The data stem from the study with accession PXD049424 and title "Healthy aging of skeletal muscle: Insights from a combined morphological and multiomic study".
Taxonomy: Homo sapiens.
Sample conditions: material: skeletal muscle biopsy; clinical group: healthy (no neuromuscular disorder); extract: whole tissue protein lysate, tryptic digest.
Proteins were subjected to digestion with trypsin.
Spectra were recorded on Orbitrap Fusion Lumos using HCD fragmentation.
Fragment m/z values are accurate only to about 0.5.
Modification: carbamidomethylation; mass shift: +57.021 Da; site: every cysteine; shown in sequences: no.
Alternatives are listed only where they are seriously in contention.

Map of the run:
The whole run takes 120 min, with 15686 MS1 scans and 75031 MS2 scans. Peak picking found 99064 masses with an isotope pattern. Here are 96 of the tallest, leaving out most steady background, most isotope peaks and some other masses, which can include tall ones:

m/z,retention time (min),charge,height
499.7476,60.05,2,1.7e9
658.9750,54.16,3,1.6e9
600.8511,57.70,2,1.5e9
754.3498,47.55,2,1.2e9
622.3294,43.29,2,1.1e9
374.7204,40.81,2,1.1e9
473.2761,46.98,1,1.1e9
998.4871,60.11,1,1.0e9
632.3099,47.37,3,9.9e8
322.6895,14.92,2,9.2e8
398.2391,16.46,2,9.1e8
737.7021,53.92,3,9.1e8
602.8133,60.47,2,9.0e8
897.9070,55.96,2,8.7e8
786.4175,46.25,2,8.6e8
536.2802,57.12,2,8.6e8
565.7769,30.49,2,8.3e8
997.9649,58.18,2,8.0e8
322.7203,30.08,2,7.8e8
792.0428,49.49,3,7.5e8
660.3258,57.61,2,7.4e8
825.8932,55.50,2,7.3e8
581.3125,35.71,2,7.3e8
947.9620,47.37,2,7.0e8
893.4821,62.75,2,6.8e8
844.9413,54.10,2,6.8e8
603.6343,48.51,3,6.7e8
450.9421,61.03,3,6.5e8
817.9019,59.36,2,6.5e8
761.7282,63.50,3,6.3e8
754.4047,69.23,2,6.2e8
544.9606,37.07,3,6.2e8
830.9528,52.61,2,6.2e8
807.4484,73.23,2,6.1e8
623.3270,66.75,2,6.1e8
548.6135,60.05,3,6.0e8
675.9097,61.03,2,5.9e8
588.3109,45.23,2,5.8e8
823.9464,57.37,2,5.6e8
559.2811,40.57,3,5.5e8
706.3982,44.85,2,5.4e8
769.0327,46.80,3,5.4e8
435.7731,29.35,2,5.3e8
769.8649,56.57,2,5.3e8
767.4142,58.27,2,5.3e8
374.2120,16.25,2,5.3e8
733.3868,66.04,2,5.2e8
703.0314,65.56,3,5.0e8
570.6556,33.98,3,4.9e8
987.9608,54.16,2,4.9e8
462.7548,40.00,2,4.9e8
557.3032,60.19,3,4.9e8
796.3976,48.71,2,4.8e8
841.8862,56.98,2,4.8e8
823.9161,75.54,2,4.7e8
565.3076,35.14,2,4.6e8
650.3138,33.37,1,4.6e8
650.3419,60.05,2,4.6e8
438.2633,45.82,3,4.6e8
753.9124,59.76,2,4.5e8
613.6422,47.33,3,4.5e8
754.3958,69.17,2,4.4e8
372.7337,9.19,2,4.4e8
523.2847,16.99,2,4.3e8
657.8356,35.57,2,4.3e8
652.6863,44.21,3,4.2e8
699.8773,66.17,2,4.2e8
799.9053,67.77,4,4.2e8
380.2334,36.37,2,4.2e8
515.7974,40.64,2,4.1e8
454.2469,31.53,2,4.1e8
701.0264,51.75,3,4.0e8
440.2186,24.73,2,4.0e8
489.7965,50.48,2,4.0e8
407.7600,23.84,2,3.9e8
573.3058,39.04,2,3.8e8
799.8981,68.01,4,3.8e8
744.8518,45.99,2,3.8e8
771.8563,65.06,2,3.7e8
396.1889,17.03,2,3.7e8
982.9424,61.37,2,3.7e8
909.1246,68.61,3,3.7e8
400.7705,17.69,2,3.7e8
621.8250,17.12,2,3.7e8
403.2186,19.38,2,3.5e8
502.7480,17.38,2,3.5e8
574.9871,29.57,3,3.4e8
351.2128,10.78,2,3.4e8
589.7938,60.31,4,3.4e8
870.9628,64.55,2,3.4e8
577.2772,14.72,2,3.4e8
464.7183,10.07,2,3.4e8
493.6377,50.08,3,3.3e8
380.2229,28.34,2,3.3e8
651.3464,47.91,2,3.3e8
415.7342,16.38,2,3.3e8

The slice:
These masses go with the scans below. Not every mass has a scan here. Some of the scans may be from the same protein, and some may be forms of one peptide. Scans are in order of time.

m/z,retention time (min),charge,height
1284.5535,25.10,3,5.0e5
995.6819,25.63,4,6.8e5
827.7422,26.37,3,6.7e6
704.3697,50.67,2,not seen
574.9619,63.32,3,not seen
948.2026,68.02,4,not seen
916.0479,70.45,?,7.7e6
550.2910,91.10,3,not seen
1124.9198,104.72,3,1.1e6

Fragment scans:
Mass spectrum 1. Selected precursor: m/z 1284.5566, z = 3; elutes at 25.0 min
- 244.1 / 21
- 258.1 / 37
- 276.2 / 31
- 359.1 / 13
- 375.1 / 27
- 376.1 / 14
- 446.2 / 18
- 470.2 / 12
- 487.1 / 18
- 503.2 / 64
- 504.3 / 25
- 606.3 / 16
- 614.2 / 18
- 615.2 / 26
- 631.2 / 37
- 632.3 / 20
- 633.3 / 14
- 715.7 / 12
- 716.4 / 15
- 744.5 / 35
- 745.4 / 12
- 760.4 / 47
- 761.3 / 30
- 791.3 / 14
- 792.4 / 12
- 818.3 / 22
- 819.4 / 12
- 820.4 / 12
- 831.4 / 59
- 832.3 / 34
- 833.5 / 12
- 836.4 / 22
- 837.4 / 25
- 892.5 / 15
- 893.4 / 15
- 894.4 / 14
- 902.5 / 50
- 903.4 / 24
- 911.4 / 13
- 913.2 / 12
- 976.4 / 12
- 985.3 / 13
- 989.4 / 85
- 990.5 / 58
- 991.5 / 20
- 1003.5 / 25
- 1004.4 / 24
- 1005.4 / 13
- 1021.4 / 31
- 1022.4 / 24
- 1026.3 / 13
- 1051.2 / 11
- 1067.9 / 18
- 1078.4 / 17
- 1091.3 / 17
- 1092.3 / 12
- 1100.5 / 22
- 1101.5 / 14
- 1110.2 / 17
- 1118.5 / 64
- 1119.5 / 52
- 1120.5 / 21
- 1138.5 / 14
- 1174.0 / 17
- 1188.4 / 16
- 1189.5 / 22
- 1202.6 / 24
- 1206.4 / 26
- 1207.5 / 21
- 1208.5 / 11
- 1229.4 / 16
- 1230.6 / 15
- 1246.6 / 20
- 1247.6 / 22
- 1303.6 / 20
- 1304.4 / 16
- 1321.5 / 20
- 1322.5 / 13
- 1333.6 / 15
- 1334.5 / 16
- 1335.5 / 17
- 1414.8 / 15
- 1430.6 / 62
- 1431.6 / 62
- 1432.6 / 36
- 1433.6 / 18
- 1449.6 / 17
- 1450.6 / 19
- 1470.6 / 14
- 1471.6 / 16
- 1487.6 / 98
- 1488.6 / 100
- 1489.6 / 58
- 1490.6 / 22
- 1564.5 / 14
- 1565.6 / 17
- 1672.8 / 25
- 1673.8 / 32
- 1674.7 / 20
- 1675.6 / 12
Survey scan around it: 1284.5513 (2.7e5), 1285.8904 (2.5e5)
Call: ETPWHGQGQGQDQDQDQDQGQGPSQESAAEQGAVEK isolated at M+1
Match confidence: 80%
Peak annotations: 276.2: y2 +EK | 375.1: y3 +V | 446.2: y4 +A | 503.2: y5 +G | 631.2: y6 +Q | 760.4: y7 +E | 831.4: y8 +A | 902.5: y9 +A | 989.4: y10 +S | 1118.5: y11 +E | 1246.6: y12 +Q | 1333.6: y13 +S | 1430.6: y14 +P | 1487.6: y15 +G | 744.5: y15++ | 1672.8: y17 +GQ | 836.4: b7 | 1021.4: b9 +GQ | 1078.4: b10 +G | 1206.4: b11 +Q | 1321.5: b12 +D | 1449.6: b13 +Q | 1564.5: b14 +D | 614.2: y6-NH3 | 1100.5: y11-H2O | 818.3: b7-H2O | 1188.4: b11-H2O | 258.1: y2-H2O or b4++ | 1470.6: y28-H2O++ or y15-NH3 | 504.3: y5 13C | 632.3: y6 13C | 761.3: y7 13C | 819.4: b7-H2O 13C | 832.3: y8 13C | 903.4: y9 13C | 990.5: y10 13C | 1119.5: y11 13C | 1207.5: b11 13C | 1322.5: b12 13C | 1450.6: b13 13C | 1488.6: y15 13C | 1565.6: b14 13C | 1673.8: y17 13C

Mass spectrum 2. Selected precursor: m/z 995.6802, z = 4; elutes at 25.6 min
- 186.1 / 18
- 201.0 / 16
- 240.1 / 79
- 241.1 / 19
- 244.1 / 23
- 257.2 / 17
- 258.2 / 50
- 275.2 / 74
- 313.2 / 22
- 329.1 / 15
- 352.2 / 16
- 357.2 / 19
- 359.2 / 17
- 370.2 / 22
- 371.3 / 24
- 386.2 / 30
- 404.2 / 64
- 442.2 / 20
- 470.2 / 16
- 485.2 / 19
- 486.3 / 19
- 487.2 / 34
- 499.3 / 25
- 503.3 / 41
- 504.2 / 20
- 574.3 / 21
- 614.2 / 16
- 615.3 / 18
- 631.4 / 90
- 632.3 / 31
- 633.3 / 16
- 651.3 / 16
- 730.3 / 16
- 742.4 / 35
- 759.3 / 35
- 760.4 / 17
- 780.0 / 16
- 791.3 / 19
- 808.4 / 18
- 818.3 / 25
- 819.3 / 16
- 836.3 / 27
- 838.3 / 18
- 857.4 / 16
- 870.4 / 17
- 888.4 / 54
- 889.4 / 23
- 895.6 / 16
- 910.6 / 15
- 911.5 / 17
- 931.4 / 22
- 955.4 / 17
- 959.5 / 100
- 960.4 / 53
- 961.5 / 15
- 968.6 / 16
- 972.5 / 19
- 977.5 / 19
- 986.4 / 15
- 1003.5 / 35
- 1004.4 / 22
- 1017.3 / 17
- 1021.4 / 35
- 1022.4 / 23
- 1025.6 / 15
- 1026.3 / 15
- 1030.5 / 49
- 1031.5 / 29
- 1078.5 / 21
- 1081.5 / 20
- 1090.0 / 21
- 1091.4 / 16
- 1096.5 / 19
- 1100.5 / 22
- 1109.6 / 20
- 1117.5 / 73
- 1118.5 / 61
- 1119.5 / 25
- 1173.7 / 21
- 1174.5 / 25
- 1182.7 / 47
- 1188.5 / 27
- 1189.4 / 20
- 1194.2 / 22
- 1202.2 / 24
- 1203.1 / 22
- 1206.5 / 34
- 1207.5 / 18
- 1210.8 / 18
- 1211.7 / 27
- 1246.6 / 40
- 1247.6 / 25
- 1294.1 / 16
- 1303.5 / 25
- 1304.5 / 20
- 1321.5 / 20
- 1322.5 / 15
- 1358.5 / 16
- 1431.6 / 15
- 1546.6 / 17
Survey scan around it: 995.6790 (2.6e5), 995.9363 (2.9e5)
Call: ETPWHGQGQGQDQDQDQDQGQGPSQESAAEQGAVEKQ isolated at M+1
Match confidence: 90%
Peak annotations: 275.2: y2 +KQ | 404.2: y3 +E | 503.3: y4 +V | 574.3: y5 +A | 631.4: y6 +G | 759.3: y7 +Q | 888.4: y8 +E | 959.5: y9 +A | 1030.5: y10 +A | 1117.5: y11 +S | 1246.6: y12 +E | 780.0: y15++ +PSQ | 651.3: b5 | 836.3: b7 +GQ | 1021.4: b9 +GQ | 1078.5: b10 +G | 1206.5: b11 +Q | 1321.5: b12 +D | 968.6: b17++ | 1090.0: b19++ +DQ | 1182.7: b21++ +GQ | 257.2: y2-H2O | 386.2: y3-H2O | 614.2: y6-NH3 | 742.4: y7-NH3 | 870.4: y8-H2O | 1100.5: y11-NH3 | 1003.5: b9-H2O | 1188.5: b11-H2O | 1109.6: b20-H2O++ | 1294.1: b24-H2O++ | 808.4: y16++ or a7 | 1303.5: b12-H2O or b24++ | 1431.6: b26++ or b13-H2O | 1546.6: b14-H2O or b29++ | 632.3: y6 13C | 760.4: y7 13C | 889.4: y8 13C | 960.4: y9 13C | 1004.4: b9-H2O 13C | 1031.5: y10 13C | 1207.5: b11 13C | 1247.6: y12 13C | 1322.5: b12 13C

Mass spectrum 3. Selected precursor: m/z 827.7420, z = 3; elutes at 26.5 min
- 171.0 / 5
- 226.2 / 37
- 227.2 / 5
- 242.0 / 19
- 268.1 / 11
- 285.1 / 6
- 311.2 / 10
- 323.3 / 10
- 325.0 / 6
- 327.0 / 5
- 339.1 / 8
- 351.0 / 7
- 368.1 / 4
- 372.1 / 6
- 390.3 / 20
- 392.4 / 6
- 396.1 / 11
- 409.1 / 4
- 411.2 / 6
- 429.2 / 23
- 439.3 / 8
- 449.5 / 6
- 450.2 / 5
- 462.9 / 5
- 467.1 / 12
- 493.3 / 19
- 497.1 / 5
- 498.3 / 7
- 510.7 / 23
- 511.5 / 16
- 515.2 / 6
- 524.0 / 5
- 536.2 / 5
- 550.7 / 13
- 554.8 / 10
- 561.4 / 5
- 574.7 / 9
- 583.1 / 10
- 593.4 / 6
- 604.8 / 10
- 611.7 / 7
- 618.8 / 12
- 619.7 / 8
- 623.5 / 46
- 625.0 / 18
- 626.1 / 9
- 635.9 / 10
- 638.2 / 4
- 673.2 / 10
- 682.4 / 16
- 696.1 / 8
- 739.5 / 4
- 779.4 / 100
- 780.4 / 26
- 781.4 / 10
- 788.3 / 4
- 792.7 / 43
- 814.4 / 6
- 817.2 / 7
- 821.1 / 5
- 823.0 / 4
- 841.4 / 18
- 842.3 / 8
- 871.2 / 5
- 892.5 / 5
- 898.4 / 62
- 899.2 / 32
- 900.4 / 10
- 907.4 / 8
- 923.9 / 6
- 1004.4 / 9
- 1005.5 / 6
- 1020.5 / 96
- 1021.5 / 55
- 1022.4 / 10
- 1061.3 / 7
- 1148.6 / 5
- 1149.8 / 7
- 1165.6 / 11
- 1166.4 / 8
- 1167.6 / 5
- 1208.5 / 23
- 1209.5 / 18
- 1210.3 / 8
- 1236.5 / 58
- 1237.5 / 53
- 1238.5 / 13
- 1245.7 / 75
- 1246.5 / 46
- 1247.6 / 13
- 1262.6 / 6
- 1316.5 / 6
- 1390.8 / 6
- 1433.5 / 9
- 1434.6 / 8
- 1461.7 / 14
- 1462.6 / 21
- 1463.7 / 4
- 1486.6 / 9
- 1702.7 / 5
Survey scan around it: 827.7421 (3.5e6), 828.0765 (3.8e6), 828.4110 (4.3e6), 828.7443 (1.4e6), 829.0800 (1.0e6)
Call: no reliable match

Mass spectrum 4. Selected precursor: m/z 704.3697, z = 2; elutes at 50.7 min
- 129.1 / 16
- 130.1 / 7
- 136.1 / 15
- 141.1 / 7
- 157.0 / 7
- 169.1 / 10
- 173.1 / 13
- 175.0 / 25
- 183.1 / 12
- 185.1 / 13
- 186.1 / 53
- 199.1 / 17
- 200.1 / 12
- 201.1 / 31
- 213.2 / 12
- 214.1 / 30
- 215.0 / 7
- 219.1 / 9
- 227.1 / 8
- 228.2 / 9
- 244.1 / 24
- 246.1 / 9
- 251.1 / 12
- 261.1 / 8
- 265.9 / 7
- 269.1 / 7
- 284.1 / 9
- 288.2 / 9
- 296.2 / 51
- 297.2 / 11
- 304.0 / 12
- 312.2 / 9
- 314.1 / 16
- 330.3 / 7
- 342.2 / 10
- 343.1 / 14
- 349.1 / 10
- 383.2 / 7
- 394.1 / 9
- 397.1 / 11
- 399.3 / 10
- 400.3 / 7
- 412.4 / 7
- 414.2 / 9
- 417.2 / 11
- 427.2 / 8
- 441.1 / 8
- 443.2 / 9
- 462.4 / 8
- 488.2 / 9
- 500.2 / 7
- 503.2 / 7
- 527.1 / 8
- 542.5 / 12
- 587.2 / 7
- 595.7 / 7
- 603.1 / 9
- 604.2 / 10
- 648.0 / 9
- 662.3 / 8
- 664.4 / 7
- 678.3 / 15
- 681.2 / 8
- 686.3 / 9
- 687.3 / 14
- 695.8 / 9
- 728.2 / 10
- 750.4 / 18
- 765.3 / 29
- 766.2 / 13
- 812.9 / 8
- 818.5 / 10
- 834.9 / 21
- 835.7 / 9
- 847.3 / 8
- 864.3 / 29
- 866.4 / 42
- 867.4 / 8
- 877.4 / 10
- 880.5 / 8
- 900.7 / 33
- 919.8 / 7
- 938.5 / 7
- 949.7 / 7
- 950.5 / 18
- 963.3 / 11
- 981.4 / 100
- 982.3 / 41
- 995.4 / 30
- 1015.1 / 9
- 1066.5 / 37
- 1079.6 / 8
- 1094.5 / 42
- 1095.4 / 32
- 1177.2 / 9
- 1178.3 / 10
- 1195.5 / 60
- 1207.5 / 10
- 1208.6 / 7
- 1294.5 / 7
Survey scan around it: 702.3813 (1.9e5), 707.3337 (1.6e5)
Call: LSLLDTSSEISSR
Match confidence: 99%
Peak annotations: 175.0: y1 +R | 349.1: y3 +SS | 678.3: y6 +SEI | 765.3: y7 +S | 383.2: y7++ | 866.4: y8 +T | 981.4: y9 +D | 1094.5: y10 +L | 1207.5: y11 +L | 1294.5: y12 +S | 201.1: b2 +LS | 314.1: b3 +L | 427.2: b4 +L | 157.0: y1-H2O | 963.3: y9-H2O | 296.2: b3-H2O | 173.1: a2 | 399.3: a4 | 766.2: y7 13C | 867.4: y8 13C | 982.3: y9 13C | 1095.4: y10 13C | 1208.6: y11 13C

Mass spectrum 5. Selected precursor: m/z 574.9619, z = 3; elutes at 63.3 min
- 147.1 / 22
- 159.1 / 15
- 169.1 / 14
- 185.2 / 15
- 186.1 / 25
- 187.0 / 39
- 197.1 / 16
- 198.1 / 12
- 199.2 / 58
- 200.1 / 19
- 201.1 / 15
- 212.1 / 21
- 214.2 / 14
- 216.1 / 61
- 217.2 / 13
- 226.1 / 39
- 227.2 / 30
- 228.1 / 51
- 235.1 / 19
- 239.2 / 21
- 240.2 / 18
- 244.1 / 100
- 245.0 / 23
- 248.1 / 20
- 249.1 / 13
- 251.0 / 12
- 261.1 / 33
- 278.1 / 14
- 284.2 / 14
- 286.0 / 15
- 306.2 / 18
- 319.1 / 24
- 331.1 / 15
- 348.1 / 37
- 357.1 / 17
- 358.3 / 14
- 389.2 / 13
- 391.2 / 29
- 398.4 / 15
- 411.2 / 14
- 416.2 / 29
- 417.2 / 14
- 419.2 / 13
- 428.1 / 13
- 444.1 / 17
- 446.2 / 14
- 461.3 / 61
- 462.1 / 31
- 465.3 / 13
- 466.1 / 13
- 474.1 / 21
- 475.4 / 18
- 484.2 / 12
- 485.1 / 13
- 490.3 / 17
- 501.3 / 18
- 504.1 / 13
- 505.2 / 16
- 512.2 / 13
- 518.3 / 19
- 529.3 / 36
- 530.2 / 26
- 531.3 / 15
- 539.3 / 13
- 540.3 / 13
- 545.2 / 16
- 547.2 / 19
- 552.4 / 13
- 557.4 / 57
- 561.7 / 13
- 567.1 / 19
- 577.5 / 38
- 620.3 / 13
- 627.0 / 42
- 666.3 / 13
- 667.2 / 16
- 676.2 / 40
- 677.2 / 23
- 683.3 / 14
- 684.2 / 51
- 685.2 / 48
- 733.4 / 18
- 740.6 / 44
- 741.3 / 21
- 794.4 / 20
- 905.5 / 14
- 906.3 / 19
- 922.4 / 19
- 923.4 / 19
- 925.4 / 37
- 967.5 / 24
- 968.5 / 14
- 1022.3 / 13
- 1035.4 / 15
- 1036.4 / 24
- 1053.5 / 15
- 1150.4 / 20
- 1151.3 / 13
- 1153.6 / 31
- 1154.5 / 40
Call: GWLNVGESFLDKETK
Match confidence: 99%
Peak annotations: 147.1: y1 +K | 248.1: y2 +T | 505.2: y4 +KE | 620.3: y5 +D | 733.4: y6 +L | 967.5: y8 +SF | 484.2: y8++ | 1153.6: y10 +GE | 577.5: y10++ | 627.0: y11++ +V | 684.2: y12++ +N | 740.6: y13++ +L | 244.1: b2 +GW | 357.1: b3 +L | 226.1: b2-H2O | 216.1: a2 | 552.4: b10++ or b5-H2O | 159.1: Imm-W | 968.5: y8 13C

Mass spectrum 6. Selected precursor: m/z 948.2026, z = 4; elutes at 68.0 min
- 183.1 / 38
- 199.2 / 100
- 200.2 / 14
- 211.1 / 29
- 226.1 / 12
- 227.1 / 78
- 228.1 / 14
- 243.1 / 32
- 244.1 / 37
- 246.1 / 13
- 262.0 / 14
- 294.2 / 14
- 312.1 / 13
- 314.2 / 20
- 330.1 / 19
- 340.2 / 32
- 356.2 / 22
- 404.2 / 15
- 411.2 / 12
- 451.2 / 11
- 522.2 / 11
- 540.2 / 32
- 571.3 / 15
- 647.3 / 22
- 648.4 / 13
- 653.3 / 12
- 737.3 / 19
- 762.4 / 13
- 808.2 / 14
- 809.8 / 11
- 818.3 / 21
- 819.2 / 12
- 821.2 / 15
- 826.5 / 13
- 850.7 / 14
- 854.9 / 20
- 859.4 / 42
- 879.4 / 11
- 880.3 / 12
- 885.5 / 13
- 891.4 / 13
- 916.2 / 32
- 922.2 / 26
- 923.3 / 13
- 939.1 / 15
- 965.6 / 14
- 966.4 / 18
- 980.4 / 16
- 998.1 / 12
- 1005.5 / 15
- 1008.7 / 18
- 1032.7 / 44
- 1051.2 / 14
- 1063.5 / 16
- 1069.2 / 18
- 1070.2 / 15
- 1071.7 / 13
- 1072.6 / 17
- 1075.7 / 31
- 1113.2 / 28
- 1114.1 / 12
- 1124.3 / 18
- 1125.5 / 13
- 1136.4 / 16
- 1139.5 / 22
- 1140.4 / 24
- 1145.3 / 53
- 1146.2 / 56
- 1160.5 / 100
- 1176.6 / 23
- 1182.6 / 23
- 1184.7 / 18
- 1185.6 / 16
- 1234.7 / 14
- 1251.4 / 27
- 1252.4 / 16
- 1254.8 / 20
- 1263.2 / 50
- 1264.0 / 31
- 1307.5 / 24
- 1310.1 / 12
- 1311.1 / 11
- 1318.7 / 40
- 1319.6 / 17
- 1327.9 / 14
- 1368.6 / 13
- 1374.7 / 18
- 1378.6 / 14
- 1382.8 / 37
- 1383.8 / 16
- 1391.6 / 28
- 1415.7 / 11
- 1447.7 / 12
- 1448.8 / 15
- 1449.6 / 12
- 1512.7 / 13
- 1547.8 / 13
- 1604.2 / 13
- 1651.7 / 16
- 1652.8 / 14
Call: LLEPLEAEIQQGVN(deam)LKEEDFNKDMNEDNEGTVK
Match confidence: 25%
Not ruled out: LLEPLEAEIQ(deam)QGVNLKEEDFNKDMNEDNEGTVK (25%); LLEPLEAEIQQ(deam)GVNLKEEDFNKDMNEDNEGTVK (20%); LLEPLEAEIQQGVNLKEEDFN(deam)KDMNEDNEGTVK (15%)
Too few site-determining ions to place the modification firmly.
Peak annotations (top candidate): 246.1: y2 +VK | 404.2: y4 +GT | 647.3: y6 +NE | 762.4: y7 +D | 891.4: y8 +E | 1005.5: y9 +N | 1136.4: y10 +M | 1251.4: y11 +D | 1071.7: y18++ | 1391.6: y24++ | 1512.7: y26++ +EI | 1032.7: y27+++ +A | 227.1: b2 +LL | 356.2: b3 +E | 1008.7: b9 | 1382.8: y24-H2O++ | 199.2: a2 | 1075.7: b19++ or y28+++ | 1318.7: b23-H2O++ or y23-H2O++ | 1327.9: b23++ or y23++ | 1252.4: y11 13C

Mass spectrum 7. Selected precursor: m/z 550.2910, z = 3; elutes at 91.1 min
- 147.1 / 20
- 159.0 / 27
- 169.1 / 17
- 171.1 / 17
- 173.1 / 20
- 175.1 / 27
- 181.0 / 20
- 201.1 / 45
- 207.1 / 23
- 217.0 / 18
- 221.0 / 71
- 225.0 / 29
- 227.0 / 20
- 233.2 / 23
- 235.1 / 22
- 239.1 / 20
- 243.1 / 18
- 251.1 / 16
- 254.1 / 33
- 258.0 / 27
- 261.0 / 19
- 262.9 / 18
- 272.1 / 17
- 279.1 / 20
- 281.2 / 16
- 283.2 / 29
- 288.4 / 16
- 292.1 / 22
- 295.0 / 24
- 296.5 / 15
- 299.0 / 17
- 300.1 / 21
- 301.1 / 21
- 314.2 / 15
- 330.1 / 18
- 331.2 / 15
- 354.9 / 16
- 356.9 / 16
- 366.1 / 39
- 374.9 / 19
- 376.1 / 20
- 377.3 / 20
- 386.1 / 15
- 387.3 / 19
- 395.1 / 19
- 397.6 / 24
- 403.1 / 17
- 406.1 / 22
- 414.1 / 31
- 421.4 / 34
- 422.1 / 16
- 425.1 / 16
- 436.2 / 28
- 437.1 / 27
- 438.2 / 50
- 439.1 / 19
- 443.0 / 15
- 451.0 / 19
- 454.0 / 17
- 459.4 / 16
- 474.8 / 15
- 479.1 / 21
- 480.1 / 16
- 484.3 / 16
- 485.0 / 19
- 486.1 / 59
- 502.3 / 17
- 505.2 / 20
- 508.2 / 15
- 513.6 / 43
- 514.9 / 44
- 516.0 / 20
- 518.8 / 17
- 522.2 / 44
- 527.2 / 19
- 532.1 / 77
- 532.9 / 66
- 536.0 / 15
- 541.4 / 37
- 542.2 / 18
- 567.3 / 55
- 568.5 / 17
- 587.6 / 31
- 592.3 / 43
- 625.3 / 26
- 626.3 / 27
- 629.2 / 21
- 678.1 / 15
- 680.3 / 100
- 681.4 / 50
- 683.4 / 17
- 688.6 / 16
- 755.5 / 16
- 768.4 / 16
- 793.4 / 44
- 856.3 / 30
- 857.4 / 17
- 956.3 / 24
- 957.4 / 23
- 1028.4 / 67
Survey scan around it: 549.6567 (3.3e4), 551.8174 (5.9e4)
Call: AEEWLNLLLEYQK
Match confidence: 99%
Peak annotations: 147.1: y1 +K | 438.2: y3 +YQ | 680.3: y5 +LE | 793.4: y6 +L | 201.1: b2 +AE | 330.1: b3 +E | 629.2: b5 +WL | 856.3: b7 +NL | 258.0: y2-NH3 | 173.1: a2 | 567.3: y4 or y9++ | 159.0: Imm-W | 439.1: y3 13C | 681.4: y5 13C | 857.4: b7 13C

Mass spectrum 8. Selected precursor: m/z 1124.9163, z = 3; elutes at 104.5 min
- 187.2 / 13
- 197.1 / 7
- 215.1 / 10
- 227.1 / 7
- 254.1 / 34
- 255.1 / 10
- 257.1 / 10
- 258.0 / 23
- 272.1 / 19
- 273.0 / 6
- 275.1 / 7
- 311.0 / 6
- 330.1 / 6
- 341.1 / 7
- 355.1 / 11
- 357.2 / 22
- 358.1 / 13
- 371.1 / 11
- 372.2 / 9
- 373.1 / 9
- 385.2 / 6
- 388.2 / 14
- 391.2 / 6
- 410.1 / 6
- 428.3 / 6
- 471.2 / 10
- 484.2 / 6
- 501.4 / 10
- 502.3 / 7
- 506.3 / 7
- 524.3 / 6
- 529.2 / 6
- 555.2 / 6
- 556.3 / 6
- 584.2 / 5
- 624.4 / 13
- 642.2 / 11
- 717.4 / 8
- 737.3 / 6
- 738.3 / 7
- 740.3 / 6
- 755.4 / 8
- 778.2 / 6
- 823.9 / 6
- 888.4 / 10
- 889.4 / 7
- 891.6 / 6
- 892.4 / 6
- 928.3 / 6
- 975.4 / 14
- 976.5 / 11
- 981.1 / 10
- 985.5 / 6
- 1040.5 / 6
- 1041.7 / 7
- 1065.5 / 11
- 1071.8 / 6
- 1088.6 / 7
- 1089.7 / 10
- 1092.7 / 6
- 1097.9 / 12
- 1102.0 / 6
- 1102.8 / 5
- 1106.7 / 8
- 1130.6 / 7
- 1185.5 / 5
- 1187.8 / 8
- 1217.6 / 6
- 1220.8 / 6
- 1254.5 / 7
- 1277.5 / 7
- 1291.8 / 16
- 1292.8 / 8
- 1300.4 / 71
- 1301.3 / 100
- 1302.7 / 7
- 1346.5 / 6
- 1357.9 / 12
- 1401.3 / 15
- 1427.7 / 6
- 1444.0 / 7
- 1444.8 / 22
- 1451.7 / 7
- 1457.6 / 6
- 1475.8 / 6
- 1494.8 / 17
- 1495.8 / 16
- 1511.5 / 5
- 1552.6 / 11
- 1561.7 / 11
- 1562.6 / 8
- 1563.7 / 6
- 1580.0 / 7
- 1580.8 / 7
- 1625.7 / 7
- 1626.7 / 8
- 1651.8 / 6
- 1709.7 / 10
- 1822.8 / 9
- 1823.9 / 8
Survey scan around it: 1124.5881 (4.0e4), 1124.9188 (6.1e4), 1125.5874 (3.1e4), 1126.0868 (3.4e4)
Call: LTGLTSSIPEMILGHLFSQ(deam)EELSGNSELIQK
Match confidence: 95%
Peak annotations: 275.1: y2 +QK | 388.2: y3 +I | 501.4: y4 +L | 717.4: y6 +SE | 888.4: y8 +GN | 975.4: y9 +S | 1088.6: y10 +L | 1217.6: y11 +E | 1346.5: y12 +E | 1475.8: y13 +Q(deam) | 738.3: y13++ | 1709.7: y15 +FS | 1822.8: y16 +L | 1065.5: y19++ +LGH | 1187.8: y21++ +MI | 1300.4: y23++ +PE | 1494.8: y27++ | 1580.0: y29++ +GL | 215.1: b2 +LT | 272.1: b3 +G | 385.2: b4 +L | 1130.6: b11 | 257.1: y2-H2O | 258.0: y2-NH3 | 371.1: y3-NH3 | 484.2: y4-NH3 | 1457.6: y13-H2O | 1291.8: y23-H2O++ | 197.1: b2-H2O | 254.1: b3-H2O | 555.2: b6-H2O | 642.2: b7-H2O | 755.4: b8-H2O | 187.2: a2 | 357.2: a4 | 1823.9: y16 13C

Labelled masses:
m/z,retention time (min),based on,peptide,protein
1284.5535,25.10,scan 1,ETPWHGQGQGQDQDQDQDQGQGPSQESAAEQGAVEK isolated at M+1 (uncertain),"SYPL2, if the peptide is right"
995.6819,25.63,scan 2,ETPWHGQGQGQDQDQDQDQGQGPSQESAAEQGAVEKQ isolated at M+1,SYPL2
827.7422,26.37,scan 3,unassigned,-
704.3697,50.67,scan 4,LSLLDTSSEISSR,TTN
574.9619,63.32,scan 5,GWLNVGESFLDKETK,TTN
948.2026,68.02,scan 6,LLEPLEAEIQQGVN(deam)LKEEDFNKDMNEDNEGTVK (site uncertain),DMD
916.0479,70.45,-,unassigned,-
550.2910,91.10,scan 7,AEEWLNLLLEYQK,DMD
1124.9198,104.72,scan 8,LTGLTSSIPEMILGHLFSQ(deam)EELSGNSELIQK,NDRG2

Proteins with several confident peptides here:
- Scans 4 and 5: 2 peptides of Isoform 6 of Titin (TTN, Q8WZ42-6). These scans cover residues 3685-3699 and 3718-3730 of its 5604 residues.
- Scans 6 and 7: 2 peptides of Dystrophin (DMD, P11532). These scans cover residues 1667-1679 and 1793-1825 of its 3685 residues.